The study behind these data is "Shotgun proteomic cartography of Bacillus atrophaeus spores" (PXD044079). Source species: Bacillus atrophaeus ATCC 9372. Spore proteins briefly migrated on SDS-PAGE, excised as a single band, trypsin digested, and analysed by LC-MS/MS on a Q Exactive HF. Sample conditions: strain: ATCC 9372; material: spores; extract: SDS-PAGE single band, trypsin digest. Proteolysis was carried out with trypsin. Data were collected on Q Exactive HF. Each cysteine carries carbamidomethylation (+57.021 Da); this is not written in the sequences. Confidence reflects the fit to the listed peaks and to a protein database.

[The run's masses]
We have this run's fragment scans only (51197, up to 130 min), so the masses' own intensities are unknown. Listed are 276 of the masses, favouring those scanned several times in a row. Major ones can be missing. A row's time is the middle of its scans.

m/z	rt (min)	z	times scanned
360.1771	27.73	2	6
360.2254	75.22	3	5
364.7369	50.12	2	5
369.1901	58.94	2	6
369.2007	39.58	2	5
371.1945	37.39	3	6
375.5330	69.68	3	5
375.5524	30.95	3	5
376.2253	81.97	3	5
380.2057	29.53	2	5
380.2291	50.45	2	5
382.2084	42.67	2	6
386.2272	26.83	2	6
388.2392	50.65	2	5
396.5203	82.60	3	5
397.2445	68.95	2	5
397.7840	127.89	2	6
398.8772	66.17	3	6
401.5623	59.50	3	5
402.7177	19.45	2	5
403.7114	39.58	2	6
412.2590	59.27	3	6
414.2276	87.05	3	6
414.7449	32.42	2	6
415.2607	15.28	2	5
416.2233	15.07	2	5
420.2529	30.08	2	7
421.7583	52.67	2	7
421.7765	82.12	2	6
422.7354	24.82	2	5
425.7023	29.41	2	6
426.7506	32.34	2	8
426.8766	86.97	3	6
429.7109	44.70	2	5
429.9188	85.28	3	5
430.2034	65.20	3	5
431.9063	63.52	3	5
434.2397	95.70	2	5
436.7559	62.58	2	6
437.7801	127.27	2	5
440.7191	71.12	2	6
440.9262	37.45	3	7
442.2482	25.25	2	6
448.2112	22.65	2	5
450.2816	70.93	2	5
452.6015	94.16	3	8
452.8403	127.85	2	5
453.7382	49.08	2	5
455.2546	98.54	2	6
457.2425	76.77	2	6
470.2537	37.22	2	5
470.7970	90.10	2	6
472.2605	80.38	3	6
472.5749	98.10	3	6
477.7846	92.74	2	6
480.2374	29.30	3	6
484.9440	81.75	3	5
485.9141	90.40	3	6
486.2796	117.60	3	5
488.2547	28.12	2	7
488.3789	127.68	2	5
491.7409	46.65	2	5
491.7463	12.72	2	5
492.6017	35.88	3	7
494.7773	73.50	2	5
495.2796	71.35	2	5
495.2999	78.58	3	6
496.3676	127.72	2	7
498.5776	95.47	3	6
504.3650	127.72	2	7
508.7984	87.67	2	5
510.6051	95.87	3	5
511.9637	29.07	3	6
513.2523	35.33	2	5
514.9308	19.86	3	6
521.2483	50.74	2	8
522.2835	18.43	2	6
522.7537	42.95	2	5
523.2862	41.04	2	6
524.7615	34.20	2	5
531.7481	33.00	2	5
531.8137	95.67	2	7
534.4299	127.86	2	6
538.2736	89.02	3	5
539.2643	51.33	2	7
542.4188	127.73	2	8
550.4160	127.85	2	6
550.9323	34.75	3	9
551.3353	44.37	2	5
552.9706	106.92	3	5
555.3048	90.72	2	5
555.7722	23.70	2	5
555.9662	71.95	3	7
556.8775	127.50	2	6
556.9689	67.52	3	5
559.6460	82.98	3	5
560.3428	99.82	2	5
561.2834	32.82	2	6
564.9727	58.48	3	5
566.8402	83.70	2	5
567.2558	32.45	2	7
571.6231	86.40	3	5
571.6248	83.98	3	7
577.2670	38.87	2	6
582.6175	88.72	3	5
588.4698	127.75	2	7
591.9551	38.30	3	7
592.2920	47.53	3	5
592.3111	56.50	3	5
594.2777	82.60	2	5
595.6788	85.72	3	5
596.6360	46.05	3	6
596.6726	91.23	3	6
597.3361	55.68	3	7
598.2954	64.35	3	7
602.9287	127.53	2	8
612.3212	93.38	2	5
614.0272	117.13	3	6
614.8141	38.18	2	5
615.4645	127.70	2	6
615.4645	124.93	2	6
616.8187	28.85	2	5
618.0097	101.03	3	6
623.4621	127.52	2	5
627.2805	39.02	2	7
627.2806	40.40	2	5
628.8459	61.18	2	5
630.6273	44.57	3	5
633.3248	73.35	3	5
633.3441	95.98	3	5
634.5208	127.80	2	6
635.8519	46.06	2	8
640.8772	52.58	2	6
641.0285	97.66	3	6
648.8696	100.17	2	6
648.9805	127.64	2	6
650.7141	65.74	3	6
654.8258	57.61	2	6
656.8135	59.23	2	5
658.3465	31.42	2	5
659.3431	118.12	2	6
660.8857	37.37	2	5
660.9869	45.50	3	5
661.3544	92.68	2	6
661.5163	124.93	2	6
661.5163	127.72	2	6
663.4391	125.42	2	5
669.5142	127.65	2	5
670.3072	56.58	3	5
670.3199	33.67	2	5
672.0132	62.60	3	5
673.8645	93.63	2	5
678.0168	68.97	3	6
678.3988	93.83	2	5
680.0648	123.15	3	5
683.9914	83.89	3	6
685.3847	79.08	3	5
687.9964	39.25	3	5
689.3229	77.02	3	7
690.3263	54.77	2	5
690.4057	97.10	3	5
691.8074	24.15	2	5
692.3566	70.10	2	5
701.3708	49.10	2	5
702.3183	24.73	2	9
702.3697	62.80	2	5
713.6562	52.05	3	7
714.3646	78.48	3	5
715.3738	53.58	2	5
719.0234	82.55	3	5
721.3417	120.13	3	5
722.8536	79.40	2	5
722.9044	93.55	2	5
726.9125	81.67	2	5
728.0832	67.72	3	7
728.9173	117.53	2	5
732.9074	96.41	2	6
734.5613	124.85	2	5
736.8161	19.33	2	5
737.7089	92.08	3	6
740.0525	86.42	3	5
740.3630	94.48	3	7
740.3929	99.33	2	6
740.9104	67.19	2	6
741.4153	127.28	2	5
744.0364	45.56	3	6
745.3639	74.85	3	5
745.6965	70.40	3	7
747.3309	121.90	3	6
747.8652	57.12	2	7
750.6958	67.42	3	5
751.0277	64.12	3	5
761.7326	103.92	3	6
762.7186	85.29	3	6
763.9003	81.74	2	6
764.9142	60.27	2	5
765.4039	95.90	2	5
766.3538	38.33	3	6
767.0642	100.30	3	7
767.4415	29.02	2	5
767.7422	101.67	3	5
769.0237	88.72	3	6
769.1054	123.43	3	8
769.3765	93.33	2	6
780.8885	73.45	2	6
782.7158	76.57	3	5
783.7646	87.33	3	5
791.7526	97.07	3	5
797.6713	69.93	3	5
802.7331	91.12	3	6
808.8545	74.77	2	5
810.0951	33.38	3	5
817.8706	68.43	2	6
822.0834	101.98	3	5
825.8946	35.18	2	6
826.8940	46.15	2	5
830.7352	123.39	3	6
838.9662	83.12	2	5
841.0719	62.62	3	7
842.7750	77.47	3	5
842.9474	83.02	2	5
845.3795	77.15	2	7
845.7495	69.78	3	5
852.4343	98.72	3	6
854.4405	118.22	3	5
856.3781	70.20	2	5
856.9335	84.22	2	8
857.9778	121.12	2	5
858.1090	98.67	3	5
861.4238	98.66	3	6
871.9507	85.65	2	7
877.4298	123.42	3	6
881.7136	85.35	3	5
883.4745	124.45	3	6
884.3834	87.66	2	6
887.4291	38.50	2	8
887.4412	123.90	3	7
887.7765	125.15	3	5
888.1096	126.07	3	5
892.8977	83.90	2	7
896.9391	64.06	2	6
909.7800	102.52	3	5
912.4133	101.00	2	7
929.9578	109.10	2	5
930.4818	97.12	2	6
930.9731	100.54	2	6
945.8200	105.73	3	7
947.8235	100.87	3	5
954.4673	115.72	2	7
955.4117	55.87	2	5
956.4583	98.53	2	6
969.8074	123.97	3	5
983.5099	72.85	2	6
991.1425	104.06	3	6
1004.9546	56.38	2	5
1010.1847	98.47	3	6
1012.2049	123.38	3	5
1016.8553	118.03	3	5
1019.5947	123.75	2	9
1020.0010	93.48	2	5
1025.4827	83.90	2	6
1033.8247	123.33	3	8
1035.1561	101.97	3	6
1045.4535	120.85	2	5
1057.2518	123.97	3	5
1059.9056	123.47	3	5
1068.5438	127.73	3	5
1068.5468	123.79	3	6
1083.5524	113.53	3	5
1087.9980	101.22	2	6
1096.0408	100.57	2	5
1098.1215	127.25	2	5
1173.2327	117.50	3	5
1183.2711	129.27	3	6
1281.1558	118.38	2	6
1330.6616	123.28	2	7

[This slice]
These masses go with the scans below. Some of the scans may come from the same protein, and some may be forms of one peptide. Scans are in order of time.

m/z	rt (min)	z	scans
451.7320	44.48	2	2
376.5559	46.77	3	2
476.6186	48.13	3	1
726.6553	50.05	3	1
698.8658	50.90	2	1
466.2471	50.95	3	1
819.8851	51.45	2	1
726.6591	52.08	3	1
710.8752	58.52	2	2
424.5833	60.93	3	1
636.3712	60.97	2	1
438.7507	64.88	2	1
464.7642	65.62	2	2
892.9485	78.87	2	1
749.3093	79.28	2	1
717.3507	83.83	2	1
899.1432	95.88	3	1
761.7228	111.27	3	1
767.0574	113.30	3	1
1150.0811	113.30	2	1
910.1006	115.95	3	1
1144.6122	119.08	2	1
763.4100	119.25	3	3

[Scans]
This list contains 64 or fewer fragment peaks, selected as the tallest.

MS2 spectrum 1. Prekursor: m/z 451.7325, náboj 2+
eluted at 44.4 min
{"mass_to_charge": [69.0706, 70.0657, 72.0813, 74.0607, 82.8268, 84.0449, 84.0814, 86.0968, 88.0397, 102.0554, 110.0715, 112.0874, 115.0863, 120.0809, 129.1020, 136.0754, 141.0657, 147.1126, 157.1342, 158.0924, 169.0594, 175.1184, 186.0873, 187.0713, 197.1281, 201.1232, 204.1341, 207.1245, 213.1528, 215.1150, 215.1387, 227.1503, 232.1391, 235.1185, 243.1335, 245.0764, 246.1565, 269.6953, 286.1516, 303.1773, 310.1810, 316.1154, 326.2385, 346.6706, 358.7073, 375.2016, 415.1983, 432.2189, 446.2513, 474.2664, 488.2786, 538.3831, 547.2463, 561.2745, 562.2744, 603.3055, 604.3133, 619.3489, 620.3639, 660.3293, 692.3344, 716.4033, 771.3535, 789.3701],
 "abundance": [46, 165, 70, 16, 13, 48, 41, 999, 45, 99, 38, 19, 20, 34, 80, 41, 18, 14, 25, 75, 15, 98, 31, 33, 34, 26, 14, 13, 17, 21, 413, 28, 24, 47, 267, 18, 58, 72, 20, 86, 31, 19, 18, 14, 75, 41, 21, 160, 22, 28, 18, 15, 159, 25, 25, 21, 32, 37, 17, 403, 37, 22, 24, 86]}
Interpreted peaks:
175.12	y1
232.14	y2
303.18	y3
432.22	y4
547.25	y5
660.33	y6
789.37	y7
243.13	b2
158.09	y1-NH3
215.12	y2-NH3
286.15	y3-NH3
771.35	y7-H2O
215.14	a2
245.08	int. DE
316.12	int. DEA
84.04	immonium E-H2O
86.10	immonium L/I
88.04	immonium D
102.06	immonium E
112.09	immonium R-NH3
Rank 1: IELDEAGR
Confidence: 0.99
Looks chimeric with: RAFADGEDLEAR (3+), giving y2 246.16, b4 446.25, y4 488.28, b5 561.27, y5 603.31

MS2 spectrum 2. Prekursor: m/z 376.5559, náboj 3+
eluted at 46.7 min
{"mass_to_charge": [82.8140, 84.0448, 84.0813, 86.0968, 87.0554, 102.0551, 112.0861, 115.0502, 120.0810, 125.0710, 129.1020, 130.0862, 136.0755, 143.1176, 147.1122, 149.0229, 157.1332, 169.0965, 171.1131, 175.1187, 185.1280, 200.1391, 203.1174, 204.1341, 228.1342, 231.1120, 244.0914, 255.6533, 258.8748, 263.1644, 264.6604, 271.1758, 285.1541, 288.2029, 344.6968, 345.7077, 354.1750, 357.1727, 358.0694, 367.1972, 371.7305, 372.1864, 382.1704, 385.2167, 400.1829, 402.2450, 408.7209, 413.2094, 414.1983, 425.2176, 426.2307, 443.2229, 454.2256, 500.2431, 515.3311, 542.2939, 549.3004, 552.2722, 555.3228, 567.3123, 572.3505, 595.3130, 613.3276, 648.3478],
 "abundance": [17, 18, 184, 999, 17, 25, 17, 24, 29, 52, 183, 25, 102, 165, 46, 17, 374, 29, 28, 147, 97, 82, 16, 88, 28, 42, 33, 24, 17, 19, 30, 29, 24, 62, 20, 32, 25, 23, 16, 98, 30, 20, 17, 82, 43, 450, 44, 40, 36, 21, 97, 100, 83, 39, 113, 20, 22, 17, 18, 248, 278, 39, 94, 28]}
Interpreted peaks:
175.12	y1
288.20	y2
402.25	y3
515.33	y4
572.35	y5
200.14	b2
443.22	b5
613.33	b7
271.18	y2-NH3
385.22	y3-NH3
555.32	y5-NH3
120.08	b3-H2O^2
425.22	b5-H2O
595.31	b7-H2O
115.05	int. GG
143.12	int. LG-CO
171.11	int. LG
228.13	int. IN
244.09	int. GGE
285.15	int. GIN
372.19	int. KGGE
84.04	immonium E-H2O
84.08	immonium K-NH3
86.10	immonium L/I
87.06	immonium N
102.06	immonium E
112.09	immonium R-NH3
Rank 1: AKGGELGINIR
Confidence: 0.99

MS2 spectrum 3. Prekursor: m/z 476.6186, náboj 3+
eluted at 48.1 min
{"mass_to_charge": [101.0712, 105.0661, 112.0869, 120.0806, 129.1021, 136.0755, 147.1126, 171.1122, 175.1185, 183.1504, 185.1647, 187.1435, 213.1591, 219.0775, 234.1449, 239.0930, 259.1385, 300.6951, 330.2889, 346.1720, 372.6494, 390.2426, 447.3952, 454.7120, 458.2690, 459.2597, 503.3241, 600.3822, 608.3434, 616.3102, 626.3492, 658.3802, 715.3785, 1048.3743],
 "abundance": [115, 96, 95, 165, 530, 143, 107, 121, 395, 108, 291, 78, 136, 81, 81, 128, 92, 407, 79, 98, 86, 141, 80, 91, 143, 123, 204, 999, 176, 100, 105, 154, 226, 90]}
Interpreted peaks:
175.12	y1
390.24	y3
503.32	y4
600.38	y5
300.70	y5^2
608.34	y10^2
213.16	b2
715.38	b6
185.16	a2
101.07	immonium Q
112.09	immonium R-NH3
Rank 1: IVKDMQLPLSKR
Confidence: 0.99

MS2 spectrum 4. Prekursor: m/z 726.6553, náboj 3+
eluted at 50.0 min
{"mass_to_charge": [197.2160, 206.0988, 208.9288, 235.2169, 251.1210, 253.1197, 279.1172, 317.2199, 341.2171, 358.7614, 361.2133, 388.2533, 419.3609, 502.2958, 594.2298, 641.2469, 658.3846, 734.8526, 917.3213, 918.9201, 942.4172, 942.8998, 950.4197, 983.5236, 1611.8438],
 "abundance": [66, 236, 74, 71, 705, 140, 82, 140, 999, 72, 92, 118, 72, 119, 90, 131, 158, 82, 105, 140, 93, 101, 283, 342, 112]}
Interpreted peaks:
317.22	y3
388.25	y4
502.30	y5
658.38	y7
983.52	y10
950.42	y18^2
279.12	b2
251.12	a2
Rank 1: MFGQSCHAM(ox)EPNNGVNAGIK
Confidence: 0.90

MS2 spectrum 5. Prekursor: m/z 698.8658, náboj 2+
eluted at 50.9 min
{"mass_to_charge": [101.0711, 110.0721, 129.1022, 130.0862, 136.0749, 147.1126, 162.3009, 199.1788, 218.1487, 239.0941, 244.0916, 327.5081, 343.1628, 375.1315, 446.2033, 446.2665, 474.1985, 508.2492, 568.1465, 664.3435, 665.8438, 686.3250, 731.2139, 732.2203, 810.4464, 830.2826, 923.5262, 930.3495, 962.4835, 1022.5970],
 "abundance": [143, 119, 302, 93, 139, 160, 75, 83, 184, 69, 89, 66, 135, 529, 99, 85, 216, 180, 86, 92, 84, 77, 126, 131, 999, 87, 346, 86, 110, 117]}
Interpreted peaks:
147.11	y1
810.45	y8
923.53	y9
1022.60	y10
375.13	b3
474.20	b4
129.10	y1-H2O
130.09	y1-NH3
446.20	a4
244.09	int. DQ
343.16	int. DQV
508.25	int. PSSHV
101.07	immonium Q
110.07	immonium H
Rank 1: MDQVLPSSHVGVK
Confidence: 0.90

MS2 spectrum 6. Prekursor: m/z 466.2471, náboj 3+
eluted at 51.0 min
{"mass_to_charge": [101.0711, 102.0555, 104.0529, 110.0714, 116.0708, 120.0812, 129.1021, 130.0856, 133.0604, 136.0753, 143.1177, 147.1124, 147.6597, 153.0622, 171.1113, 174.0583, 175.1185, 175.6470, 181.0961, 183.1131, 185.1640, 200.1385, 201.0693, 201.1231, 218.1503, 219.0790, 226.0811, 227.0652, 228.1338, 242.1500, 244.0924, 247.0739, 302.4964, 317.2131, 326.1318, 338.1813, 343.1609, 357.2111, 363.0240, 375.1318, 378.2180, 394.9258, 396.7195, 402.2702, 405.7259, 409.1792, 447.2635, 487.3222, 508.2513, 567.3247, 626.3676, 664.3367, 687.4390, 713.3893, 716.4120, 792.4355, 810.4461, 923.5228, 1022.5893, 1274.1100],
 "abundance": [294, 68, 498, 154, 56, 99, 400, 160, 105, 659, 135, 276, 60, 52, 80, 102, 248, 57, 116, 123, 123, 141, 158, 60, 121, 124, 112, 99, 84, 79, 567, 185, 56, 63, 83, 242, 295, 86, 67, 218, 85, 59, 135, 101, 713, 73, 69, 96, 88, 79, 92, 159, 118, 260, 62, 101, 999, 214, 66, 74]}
Same neutral mass as scan 5, in a different charge state and at about the same time. Recurring here: scan 5's b3, y1, y8, y9 and y10.
Interpreted peaks:
147.11	y1
402.27	y4
713.39	y7
810.45	y8
405.73	y8^2
923.52	y9
1022.59	y10
247.07	b2
375.13	b3
129.10	y1-H2O
130.09	y1-NH3
792.44	y8-H2O
396.72	y8-H2O^2
219.08	a2
200.14	int. QV-CO
228.13	int. QV
244.09	int. DQ
343.16	int. DQV
409.18	int. PSSH
508.25	int. PSSHV
101.07	immonium Q
104.05	immonium M
110.07	immonium H
Rank 1: MDQVLPSSHVGVK
Confidence: 0.99

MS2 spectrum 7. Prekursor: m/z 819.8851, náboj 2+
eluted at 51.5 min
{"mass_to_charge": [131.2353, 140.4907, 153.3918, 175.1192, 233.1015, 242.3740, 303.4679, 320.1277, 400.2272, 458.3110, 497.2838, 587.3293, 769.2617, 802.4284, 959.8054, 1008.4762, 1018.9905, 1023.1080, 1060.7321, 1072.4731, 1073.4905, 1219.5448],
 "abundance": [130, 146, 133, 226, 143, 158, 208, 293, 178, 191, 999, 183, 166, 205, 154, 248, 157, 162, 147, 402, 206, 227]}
Interpreted peaks: no assignments
Rank 1: not identified

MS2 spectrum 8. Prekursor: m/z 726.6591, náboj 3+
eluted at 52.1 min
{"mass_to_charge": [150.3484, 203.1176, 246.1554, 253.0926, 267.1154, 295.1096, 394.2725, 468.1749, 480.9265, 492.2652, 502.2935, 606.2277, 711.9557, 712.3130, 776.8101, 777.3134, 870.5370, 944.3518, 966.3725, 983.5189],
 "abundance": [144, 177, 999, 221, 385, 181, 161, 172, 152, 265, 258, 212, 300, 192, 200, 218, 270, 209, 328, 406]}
Interpreted peaks:
502.29	y5
983.52	y10
492.27	y10^2
295.11	b2
468.17	b8^2
267.12	a2
Rank 1: M(ox)FGQSCHAMEPNNGVNAGIK
Confidence: 0.60

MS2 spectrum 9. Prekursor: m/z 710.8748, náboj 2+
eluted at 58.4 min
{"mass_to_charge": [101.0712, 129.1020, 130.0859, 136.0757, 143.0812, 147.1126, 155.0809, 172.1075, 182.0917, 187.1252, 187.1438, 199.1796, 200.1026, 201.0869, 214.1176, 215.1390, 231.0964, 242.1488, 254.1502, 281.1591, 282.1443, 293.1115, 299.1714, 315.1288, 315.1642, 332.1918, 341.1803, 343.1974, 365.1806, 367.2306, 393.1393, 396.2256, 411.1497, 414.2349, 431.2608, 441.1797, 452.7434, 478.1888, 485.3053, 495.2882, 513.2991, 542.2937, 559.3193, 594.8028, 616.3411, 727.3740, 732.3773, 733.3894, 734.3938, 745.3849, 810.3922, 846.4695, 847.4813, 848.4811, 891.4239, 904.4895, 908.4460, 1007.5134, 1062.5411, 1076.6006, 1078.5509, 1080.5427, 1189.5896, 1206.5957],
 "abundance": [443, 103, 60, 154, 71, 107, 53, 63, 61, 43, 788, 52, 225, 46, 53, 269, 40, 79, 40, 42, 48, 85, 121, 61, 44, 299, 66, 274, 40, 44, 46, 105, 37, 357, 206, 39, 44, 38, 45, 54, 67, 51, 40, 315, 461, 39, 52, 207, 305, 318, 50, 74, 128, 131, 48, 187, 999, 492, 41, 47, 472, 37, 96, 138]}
Interpreted peaks:
147.11	y1
332.19	y3
431.26	y4
559.32	y5
616.34	y6
745.38	y7
908.45	y8
1007.51	y9
1078.55	y10
215.14	b2
343.20	b3
414.23	b4
513.30	b5
129.10	y1-H2O
130.09	y1-NH3
315.16	y3-NH3
542.29	y5-NH3
727.37	y7-H2O
891.42	y8-NH3
1189.59	y11-NH3
594.80	y11-H2O^2
396.23	b4-H2O
495.29	b5-H2O
187.14	a2
485.31	a5
172.11	int. QA-CO
200.10	int. QA
242.15	int. LQ
293.11	int. YE
299.17	int. QAV
315.13	int. EGQ
101.07	immonium Q
136.08	immonium Y
Rank 1: TLQAVYEGQVGQK
Confidence: 0.99

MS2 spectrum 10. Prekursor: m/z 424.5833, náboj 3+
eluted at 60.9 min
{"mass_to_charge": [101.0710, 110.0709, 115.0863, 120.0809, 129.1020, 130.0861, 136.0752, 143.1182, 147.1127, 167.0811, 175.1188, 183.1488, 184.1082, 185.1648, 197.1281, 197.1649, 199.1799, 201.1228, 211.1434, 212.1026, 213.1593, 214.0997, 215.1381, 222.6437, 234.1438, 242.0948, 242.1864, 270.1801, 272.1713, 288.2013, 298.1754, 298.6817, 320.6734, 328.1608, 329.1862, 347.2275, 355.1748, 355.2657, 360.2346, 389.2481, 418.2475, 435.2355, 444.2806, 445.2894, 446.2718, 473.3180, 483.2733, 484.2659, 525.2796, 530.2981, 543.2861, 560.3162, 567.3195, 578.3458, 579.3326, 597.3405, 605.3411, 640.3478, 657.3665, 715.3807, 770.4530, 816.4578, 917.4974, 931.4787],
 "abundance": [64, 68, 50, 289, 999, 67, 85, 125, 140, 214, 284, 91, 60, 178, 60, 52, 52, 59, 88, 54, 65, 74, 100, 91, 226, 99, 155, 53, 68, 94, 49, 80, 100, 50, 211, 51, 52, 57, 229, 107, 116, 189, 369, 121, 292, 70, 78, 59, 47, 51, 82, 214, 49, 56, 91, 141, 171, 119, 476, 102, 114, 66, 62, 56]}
Against scan 3, this peptide measures about 156.11 Da lighter. The peaks in common include that scan's b2 and b6. Moved by the same mass, divided by the ion's charge: that scan's y3 to 234.14 (y2 here), y4 to 347.23 (y3 here), y5 to 444.28 (y4 here), y5^2 to 222.64 (y4^2 here), y10^2 to 530.30 (y9^2 here).
Interpreted peaks:
147.11	y1
234.14	y2
347.23	y3
444.28	y4
222.64	y4^2
816.46	y7
931.48	y8
530.30	y9^2
213.16	b2
715.38	b6
129.10	y1-H2O
130.09	y1-NH3
270.18	y5-H2O^2
185.16	a2
101.07	immonium Q
Rank 1: IVKDMQLPLSK
Confidence: 0.98
Looks chimeric with: QMLKLPNGTIR (3+), giving y1 175.12, y2 288.20, y3 389.25, y4 446.27, y5 560.32, y6 657.37, y7 770.45

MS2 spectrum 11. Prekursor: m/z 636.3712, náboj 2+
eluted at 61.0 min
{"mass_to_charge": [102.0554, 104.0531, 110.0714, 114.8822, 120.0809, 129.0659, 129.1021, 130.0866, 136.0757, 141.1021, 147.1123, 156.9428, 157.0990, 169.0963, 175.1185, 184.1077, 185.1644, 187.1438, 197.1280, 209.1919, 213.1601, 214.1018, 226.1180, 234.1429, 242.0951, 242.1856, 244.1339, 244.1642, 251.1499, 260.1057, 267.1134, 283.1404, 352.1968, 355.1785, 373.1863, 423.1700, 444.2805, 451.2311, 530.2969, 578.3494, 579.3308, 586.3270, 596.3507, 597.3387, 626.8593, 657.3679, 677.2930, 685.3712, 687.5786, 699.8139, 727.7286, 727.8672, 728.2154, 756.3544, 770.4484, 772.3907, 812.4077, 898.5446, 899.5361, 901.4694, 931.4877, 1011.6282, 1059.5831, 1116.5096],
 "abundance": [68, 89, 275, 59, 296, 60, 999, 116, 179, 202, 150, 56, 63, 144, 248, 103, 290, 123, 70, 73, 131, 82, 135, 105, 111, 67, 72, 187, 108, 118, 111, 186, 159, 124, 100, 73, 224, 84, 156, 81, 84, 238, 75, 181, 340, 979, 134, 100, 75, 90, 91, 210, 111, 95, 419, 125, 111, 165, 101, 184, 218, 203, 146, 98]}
Interpreted peaks:
175.12	y1
657.37	y6
770.45	y7
898.54	y8
1011.63	y9
260.11	b2
373.19	b3
242.10	b2-H2O
355.18	b3-H2O
597.34	b5-NH3
626.86	precursor-H2O^2
104.05	immonium M
Rank 1: QMLKLPNGTIR as its M+1 isotope
Confidence: 0.90
Competing matches: IVKDMQLPLSK (confidence 0.10)
Different peptides fit this precursor.

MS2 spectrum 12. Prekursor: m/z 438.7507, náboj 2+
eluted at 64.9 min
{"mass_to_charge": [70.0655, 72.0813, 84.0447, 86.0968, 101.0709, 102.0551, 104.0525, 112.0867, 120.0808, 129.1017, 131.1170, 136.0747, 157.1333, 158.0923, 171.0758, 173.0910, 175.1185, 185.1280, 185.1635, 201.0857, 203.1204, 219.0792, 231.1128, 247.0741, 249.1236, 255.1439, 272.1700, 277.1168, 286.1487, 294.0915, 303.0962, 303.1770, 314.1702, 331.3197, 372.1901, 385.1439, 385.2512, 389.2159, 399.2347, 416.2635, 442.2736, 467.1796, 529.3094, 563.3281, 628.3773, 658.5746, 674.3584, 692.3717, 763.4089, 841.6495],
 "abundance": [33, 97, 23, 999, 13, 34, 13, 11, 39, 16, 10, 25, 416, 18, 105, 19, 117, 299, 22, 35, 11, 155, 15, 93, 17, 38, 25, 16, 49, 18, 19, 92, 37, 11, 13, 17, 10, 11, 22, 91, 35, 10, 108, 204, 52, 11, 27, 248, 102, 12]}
Interpreted peaks:
175.12	y1
303.18	y2
416.26	y3
563.33	y4
692.37	y5
763.41	y6
185.13	b2
314.17	b3
158.09	y1-NH3
286.15	y2-NH3
399.23	y3-NH3
674.36	y5-H2O
157.13	a2
173.09	int. AE-CO
201.09	int. AE
249.12	int. EF-CO
277.12	int. EF
389.22	int. FLQ
84.04	immonium E-H2O
86.10	immonium L/I
101.07	immonium Q
102.06	immonium E
112.09	immonium R-NH3
120.08	immonium F
Rank 1: LAEFLQR
Confidence: 0.99

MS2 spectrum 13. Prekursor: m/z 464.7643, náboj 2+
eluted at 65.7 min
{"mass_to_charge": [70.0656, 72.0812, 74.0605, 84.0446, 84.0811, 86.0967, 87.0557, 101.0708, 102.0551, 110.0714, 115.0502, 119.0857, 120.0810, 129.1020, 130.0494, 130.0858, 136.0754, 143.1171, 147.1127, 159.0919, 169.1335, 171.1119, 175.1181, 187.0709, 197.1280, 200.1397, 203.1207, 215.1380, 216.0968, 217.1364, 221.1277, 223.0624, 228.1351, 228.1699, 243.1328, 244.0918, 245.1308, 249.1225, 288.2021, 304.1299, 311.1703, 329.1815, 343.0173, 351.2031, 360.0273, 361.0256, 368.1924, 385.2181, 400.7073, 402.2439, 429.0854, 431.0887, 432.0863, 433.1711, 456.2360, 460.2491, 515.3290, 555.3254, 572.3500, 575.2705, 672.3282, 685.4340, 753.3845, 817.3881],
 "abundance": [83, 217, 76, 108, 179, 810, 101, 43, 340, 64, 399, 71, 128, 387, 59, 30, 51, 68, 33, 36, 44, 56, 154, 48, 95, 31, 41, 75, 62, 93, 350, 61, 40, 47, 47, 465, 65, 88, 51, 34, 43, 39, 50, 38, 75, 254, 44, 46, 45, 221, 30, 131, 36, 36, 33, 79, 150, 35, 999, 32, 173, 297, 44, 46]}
Relative to scan 2, this peptide measures about 199.13 Da lighter. The peaks in common include that scan's y1, y2, y3, y4 and y5. Shifted by that mass: that scan's b5 to 244.09 (b3 here).
Interpreted peaks:
175.12	y1
288.20	y2
402.24	y3
515.33	y4
572.35	y5
685.43	y6
115.05	b2
244.09	b3
385.22	y3-NH3
555.33	y5-NH3
87.06	a2
216.10	a3
143.12	int. LG-CO
171.11	int. LG
187.07	int. GE
200.14	int. IN-CO
215.14	int. EL-CO
228.14	int. IN
243.13	int. EL
84.04	immonium E-H2O
86.10	immonium L/I
102.06	immonium E
Rank 1: GGELGINIR
Confidence: 0.99

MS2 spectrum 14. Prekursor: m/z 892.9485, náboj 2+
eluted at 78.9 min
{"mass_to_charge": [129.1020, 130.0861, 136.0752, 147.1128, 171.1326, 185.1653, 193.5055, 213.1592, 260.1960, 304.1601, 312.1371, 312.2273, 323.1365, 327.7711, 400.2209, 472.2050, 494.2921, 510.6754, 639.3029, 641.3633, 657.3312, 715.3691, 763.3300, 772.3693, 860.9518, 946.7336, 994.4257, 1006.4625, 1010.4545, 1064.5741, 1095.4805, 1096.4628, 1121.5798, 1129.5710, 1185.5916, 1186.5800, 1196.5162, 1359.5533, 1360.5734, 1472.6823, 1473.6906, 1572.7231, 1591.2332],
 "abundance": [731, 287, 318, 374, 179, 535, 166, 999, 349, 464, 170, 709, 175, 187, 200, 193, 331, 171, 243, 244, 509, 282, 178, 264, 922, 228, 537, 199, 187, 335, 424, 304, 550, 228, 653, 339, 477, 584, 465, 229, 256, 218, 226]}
Interpreted peaks:
147.11	y1
260.20	y2
494.29	y4
641.36	y5
1185.59	y11
772.37	y14^2
472.21	b5
657.33	b7
129.10	y1-H2O
130.09	y1-NH3
1064.57	y10-CH4SO
639.30	b7-H2O
860.95	precursor-CH4SO^2
136.08	immonium Y
Rank 1: GAIDDKGPTM(ox)AAFYALK
Confidence: 0.99

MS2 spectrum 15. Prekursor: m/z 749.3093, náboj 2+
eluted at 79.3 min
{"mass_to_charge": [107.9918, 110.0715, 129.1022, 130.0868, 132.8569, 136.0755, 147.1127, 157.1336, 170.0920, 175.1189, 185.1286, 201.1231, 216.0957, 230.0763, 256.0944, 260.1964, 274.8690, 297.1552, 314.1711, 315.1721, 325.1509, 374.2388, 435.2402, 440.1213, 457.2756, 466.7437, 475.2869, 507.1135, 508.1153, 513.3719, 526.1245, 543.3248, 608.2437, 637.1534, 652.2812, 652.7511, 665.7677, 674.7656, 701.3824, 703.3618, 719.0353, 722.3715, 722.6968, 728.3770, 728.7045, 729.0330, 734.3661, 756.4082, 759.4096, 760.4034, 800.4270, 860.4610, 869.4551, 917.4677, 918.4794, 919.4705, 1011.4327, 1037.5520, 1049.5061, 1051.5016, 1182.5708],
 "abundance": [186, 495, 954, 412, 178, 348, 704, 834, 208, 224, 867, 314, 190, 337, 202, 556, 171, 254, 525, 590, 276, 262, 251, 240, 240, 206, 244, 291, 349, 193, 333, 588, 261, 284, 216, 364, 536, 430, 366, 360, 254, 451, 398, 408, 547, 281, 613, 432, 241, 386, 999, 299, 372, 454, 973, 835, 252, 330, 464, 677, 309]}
Interpreted peaks: no assignments
Rank 1: unassigned

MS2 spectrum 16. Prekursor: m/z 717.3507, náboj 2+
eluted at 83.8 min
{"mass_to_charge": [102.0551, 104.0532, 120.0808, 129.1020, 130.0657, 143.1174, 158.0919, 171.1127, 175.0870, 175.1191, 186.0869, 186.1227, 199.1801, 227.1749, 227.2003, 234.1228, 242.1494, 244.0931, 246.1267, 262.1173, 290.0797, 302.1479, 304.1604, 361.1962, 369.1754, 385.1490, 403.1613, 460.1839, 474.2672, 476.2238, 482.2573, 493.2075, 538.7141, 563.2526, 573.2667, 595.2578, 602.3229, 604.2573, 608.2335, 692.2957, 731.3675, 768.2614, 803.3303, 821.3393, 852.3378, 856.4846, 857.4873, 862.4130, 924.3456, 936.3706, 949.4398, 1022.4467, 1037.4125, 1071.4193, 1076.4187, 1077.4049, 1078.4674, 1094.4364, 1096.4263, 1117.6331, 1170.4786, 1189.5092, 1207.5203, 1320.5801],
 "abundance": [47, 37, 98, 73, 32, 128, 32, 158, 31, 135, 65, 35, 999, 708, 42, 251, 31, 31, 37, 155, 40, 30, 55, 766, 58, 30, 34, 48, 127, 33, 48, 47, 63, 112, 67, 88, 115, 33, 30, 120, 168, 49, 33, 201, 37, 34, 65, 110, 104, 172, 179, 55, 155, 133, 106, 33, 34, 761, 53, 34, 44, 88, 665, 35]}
Interpreted peaks:
175.12	y1
361.20	y2
476.22	y3
563.25	y4
692.30	y5
821.34	y6
936.37	y7
1037.41	y8
1094.44	y9
1207.52	y10
604.26	y10^2
227.17	b2
158.09	y1-NH3
803.33	y6-H2O
1076.42	y9-H2O
1077.40	y9-NH3
538.71	y9-H2O^2
1189.51	y10-H2O
595.26	y10-H2O^2
199.18	a2
143.12	int. IG-CO
171.11	int. IG
102.06	immonium E
Rank 1: IIIGTDEESDWR
Confidence: 0.99
Looks chimeric with: NFVFGVCDCEGK (2+), giving b2 262.12, y4 493.21, y5 608.23, y6 768.26, y8 924.35, y9 1071.42

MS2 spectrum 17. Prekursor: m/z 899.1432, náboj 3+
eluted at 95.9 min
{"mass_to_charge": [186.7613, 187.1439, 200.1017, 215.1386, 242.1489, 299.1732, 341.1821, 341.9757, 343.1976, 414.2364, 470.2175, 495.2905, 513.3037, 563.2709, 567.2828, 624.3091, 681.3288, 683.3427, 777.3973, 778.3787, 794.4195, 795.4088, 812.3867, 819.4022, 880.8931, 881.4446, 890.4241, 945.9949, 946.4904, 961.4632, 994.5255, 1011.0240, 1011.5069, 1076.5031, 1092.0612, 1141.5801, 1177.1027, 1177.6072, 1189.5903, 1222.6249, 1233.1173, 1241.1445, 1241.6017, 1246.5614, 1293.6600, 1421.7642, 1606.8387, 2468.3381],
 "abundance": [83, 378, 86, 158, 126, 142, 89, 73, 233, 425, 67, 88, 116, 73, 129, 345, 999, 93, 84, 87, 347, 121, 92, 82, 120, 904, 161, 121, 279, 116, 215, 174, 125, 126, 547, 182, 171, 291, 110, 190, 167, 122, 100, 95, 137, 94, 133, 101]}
Compared with scan 9, this peptide measures about 1274.67 Da heavier. Recurring here: scan 9's b2, b3, b4 and b5. Moved by the same mass: that scan's y1 to 1421.76 (y14 here), y3 to 1606.84 (y16 here).
Interpreted peaks:
567.28	y5
624.31	y6
681.33	y7
794.42	y8
881.44	y9
994.53	y10
1222.62	y12
1293.66	y13
1421.76	y14
1606.84	y16
945.99	y19^2
1092.06	y21^2
1141.58	y22^2
1177.10	y23^2
1241.14	y24^2
215.14	b2
343.20	b3
414.24	b4
513.30	b5
777.40	y8-NH3
795.41	y16-NH3^2
495.29	b5-H2O
187.14	a2
200.10	int. QA
242.15	int. LQ
1177.61	y23^2 13C
Rank 1: TLQAVYEGQVGQKADLISIGGGTYAR
Confidence: 0.99

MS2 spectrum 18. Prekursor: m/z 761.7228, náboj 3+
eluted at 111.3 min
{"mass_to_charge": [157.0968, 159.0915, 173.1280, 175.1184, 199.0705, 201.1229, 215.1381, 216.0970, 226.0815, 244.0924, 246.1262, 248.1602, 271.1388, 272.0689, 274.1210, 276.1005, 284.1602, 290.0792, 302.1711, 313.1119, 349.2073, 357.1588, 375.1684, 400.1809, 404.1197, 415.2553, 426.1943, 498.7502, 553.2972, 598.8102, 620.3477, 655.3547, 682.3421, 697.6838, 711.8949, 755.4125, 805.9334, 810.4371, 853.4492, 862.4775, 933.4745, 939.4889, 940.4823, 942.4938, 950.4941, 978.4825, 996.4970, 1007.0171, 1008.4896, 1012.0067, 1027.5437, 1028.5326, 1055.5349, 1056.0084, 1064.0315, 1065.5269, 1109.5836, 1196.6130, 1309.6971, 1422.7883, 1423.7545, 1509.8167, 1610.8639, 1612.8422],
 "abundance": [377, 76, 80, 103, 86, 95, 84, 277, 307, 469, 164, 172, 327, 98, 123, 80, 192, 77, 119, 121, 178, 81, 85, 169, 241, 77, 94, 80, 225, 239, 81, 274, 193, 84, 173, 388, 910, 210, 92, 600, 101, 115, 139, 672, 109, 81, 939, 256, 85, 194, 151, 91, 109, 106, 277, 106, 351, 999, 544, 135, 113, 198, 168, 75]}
Interpreted peaks:
248.16	y2
349.21	y3
553.30	y5
682.34	y6
810.44	y7
996.50	y9
498.75	y9^2
1109.58	y10
1196.61	y11
598.81	y11^2
1309.70	y12
655.35	y12^2
1422.79	y13
711.89	y13^2
1509.82	y14
755.41	y14^2
1610.86	y15
805.93	y15^2
862.48	y16^2
942.49	y17^2
1007.02	y18^2
1064.03	y19^2
157.10	b2
271.14	b3
400.18	b4
978.48	y9-H2O
173.13	int. SL-CO
201.12	int. SL
215.14	int. LT
216.10	int. NE-CO
226.08	int. NE-H2O
244.09	int. NE
246.13	int. CL-CO
272.07	int. EC-H2O
274.12	int. CL
284.16	int. LTS-H2O
290.08	int. EC
302.17	int. LTS
357.16	int. CLT-H2O
375.17	int. CLT
404.12	int. NEC
415.26	int. LTSL
Rank 1: GVNECLTSLLSLGEKEGFTTK
Confidence: 0.99

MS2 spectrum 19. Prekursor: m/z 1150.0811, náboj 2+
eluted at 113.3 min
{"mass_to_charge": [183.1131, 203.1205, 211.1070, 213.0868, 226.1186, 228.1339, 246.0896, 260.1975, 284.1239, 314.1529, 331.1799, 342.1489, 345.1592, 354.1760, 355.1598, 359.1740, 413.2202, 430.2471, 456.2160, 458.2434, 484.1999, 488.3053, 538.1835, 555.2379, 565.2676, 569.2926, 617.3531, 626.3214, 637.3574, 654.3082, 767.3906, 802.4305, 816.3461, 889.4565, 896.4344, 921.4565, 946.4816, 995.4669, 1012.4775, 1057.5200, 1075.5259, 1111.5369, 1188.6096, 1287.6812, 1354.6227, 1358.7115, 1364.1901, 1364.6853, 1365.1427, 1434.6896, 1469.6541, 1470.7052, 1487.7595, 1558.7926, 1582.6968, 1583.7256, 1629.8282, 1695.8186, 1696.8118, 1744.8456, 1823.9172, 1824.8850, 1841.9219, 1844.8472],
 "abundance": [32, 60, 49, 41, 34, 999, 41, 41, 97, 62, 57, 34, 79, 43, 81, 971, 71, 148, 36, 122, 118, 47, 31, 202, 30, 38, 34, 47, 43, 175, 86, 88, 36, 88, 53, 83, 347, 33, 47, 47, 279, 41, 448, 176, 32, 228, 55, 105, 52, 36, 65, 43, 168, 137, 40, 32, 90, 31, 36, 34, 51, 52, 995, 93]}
Interpreted peaks:
260.20	y2
488.31	y4
617.35	y5
802.43	y7
889.46	y8
946.48	y9
1075.53	y10
1188.61	y11
1287.68	y12
1358.71	y13
1487.76	y14
1558.79	y15
1629.83	y16
1744.85	y17
1841.92	y18
921.46	y18^2
228.13	b2
359.17	b3
458.24	b4
1012.48	b10
1111.54	b11
1057.52	y10-H2O
1823.92	y18-H2O
1824.89	y18-NH3
211.11	b2-NH3
342.15	b3-NH3
331.18	a3
430.25	a4
213.09	int. PD
246.09	int. NM
284.12	int. PDA
345.16	int. NMV
355.16	int. PDAA
484.20	int. PDAAE
555.24	int. PDAAEA
Rank 1: LNMVPDAAEAVIEGSGQEDILK
Confidence: 0.99

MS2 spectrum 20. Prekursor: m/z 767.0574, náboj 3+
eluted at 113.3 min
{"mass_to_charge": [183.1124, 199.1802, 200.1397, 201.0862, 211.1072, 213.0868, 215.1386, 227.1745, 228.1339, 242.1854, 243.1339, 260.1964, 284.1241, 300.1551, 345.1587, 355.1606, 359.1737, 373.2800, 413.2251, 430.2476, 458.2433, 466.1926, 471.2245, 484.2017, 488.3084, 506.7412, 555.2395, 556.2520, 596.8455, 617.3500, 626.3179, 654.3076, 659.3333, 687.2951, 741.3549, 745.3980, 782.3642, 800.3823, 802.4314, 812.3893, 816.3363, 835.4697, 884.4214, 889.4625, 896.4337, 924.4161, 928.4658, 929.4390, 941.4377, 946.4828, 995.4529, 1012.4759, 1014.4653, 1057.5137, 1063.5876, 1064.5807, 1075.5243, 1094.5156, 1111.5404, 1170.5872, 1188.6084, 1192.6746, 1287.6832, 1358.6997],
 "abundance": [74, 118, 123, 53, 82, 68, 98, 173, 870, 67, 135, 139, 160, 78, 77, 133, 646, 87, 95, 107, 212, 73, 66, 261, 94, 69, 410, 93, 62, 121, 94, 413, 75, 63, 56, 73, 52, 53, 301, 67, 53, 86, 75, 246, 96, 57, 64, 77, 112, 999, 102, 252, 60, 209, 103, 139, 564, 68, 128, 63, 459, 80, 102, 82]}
Same neutral mass as scan 19, in a different charge state and at about the same time. Shared peaks include that scan's y4, y5, y7, y8, y9, y10, y11 and y12.
Interpreted peaks:
260.20	y2
373.28	y3
488.31	y4
617.35	y5
802.43	y7
889.46	y8
946.48	y9
1075.52	y10
1188.61	y11
1287.68	y12
228.13	b2
359.17	b3
458.24	b4
741.35	b7
812.39	b8
941.44	b9
1012.48	b10
1111.54	b11
242.19	y2-H2O
928.47	y9-H2O
1057.51	y10-H2O
1170.59	y11-H2O
211.11	b2-NH3
924.42	b9-NH3
995.45	b10-NH3
1094.52	b11-NH3
200.14	a2
430.25	a4
199.18	int. IL-CO
201.09	int. AE
213.09	int. PD
215.14	int. IE-CO
227.17	int. IL
243.13	int. IE
284.12	int. PDA
300.16	int. EAV
345.16	int. NMV
355.16	int. PDAA
484.20	int. PDAAE
555.24	int. PDAAEA
Rank 1: LNMVPDAAEAVIEGSGQEDILK
Confidence: 0.99

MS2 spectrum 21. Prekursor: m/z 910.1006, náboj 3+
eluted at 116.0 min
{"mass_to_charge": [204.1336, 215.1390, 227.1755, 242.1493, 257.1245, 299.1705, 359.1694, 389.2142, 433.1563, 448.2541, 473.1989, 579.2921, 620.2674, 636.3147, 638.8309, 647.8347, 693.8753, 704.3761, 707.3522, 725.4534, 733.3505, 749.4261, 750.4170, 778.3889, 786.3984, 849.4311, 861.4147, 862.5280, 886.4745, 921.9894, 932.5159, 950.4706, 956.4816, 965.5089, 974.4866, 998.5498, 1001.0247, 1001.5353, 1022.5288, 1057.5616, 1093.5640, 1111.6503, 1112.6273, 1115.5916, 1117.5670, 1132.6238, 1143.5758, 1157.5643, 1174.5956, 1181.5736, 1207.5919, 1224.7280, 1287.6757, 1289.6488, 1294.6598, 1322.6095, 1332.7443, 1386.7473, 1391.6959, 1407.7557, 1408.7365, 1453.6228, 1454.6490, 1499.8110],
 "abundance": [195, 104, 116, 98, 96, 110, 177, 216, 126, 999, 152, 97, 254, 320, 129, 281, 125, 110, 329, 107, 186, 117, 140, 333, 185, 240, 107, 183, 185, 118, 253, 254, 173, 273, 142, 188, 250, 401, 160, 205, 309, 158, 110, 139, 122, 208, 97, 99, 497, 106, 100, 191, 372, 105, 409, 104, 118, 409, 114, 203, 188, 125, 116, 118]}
Interpreted peaks:
204.13	y2
448.25	y4
579.29	y5
636.31	y6
707.35	y7
778.39	y8
849.43	y9
950.47	y10
1207.59	y12
1322.61	y13
1453.62	y14
473.20	b4
620.27	b5
733.35	b6
861.41	b7
974.49	b8
956.48	b8-H2O
1157.56	b10-H2O
389.21	int. QFL
Rank 1: DTQQFLQINSVMDEQTAAAGMPFGK as its M+1 isotope
Confidence: 0.99

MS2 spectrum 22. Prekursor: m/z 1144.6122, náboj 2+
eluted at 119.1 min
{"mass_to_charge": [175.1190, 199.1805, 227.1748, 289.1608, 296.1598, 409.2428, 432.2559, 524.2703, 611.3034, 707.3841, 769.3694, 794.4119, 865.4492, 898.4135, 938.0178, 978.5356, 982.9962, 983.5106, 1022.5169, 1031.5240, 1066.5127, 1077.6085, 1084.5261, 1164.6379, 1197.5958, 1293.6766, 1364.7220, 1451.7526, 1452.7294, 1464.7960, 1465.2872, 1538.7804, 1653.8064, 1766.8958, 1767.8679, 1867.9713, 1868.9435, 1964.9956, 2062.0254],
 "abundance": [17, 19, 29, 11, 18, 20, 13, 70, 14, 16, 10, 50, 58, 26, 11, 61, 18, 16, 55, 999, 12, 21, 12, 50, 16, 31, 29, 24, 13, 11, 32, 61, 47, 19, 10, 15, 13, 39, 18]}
Interpreted peaks:
175.12	y1
432.26	y4
707.38	y6
794.41	y7
865.45	y8
978.54	y9
1077.61	y10
1164.64	y11
1293.68	y12
1364.72	y13
1451.75	y14
1538.78	y15
1653.81	y16
1766.90	y17
1965.00	y19
983.00	y19^2
2062.03	y20
1031.52	y20^2
227.17	b2
1022.52	y20-H2O^2
199.18	a2
296.16	int. PPT
409.24	int. LPPT
524.27	int. PPTLD
611.30	int. PPTLDS
Rank 1: ILPPTLDSSAESVLASFQSGLR
Confidence: 0.99

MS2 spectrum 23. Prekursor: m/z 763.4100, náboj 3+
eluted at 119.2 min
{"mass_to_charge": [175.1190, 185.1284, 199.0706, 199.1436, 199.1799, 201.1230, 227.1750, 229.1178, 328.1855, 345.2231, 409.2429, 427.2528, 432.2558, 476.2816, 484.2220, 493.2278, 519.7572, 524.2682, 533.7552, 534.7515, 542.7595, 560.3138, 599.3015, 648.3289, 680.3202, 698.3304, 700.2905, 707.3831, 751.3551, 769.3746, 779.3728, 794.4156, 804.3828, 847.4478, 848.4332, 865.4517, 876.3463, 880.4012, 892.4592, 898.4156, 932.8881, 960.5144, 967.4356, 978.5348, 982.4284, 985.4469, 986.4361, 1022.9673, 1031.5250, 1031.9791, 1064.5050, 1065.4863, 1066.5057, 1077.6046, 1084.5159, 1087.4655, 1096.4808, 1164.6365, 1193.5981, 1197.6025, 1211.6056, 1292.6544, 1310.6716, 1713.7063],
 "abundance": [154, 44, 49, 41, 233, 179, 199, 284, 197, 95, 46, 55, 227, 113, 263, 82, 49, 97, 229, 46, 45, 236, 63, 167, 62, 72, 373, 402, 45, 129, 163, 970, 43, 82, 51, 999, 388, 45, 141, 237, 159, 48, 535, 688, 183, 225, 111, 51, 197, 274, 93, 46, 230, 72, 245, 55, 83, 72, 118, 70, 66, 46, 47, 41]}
Same neutral mass as scan 22, in a different charge state and at about the same time. The peaks in common include that scan's y4, y6, y7, y8, y9, y10, y11 and y20^2.
Interpreted peaks:
175.12	y1
345.22	y3
432.26	y4
560.31	y5
707.38	y6
794.42	y7
865.45	y8
978.53	y9
1077.60	y10
1164.64	y11
1031.53	y20^2
227.18	b2
1211.61	b12
1310.67	b13
847.45	y8-H2O
848.43	y8-NH3
1193.60	b12-H2O
199.18	a2
185.13	int. LA
201.12	int. LD-CO
229.12	int. LD
409.24	int. LPPT
524.27	int. PPTLD
Rank 1: ILPPTLDSSAESVLASFQSGLR
Confidence: 0.99

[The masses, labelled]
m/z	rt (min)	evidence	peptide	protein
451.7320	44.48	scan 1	IELDEAGR	Dipeptidase PepV (A0ABN3ZEQ4)
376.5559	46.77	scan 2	AKGGELGINIR	Dipeptidase PepV (A0ABN3ZEQ4)
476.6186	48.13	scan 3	IVKDMQLPLSKR	Dipeptidase PepV (A0ABN3ZEQ4)
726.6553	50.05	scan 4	MFGQSCHAM(ox)EPNNGVNAGIK	Dipeptidase PepV (A0ABN3ZEQ4)
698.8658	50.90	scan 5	MDQVLPSSHVGVK	Aspartate phosphatase response regulator (A0ABN3ZCC1)
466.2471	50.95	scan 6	MDQVLPSSHVGVK	Aspartate phosphatase response regulator (A0ABN3ZCC1)
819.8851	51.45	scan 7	unassigned	-
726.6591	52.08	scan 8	M(ox)FGQSCHAMEPNNGVNAGIK (uncertain)	Dipeptidase PepV (A0ABN3ZEQ4), if the peptide is right
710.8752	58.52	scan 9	TLQAVYEGQVGQK	Dipeptidase PepV (A0ABN3ZEQ4)
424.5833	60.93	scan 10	IVKDMQLPLSK	Dipeptidase PepV (A0ABN3ZEQ4)
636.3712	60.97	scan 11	QMLKLPNGTIR as its M+1 isotope	lon
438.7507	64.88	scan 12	LAEFLQR	Dipeptidase PepV (A0ABN3ZEQ4)
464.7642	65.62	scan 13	GGELGINIR	Dipeptidase PepV (A0ABN3ZEQ4)
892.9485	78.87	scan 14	GAIDDKGPTM(ox)AAFYALK	Dipeptidase PepV (A0ABN3ZEQ4)
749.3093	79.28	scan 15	unassigned	-
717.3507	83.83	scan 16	IIIGTDEESDWR	Dipeptidase PepV (A0ABN3ZEQ4)
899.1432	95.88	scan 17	TLQAVYEGQVGQKADLISIGGGTYAR	Dipeptidase PepV (A0ABN3ZEQ4)
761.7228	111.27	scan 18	GVNECLTSLLSLGEKEGFTTK	Dipeptidase PepV (A0ABN3ZEQ4)
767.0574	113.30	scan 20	LNMVPDAAEAVIEGSGQEDILK	Dipeptidase PepV (A0ABN3ZEQ4)
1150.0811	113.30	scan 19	LNMVPDAAEAVIEGSGQEDILK	Dipeptidase PepV (A0ABN3ZEQ4)
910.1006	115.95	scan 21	DTQQFLQINSVMDEQTAAAGMPFGK as its M+1 isotope	Dipeptidase PepV (A0ABN3ZEQ4)
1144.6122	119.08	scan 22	ILPPTLDSSAESVLASFQSGLR	Dipeptidase PepV (A0ABN3ZEQ4)
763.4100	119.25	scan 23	ILPPTLDSSAESVLASFQSGLR	Dipeptidase PepV (A0ABN3ZEQ4)

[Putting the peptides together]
- Scans 1, 2, 3, 4, 9, 10, 12, 13, 14, 16, 17, 18, 19, 20, 21, 22 and 23: 15 peptides of Dipeptidase PepV (BATR1942_12795, A0ABN3ZEQ4). These scans cover residues 17-62, 113-141, 144-155, 193-236, 262-296, 339-349 and 391-416 of its 463 residues. Scan 8 may belong here too.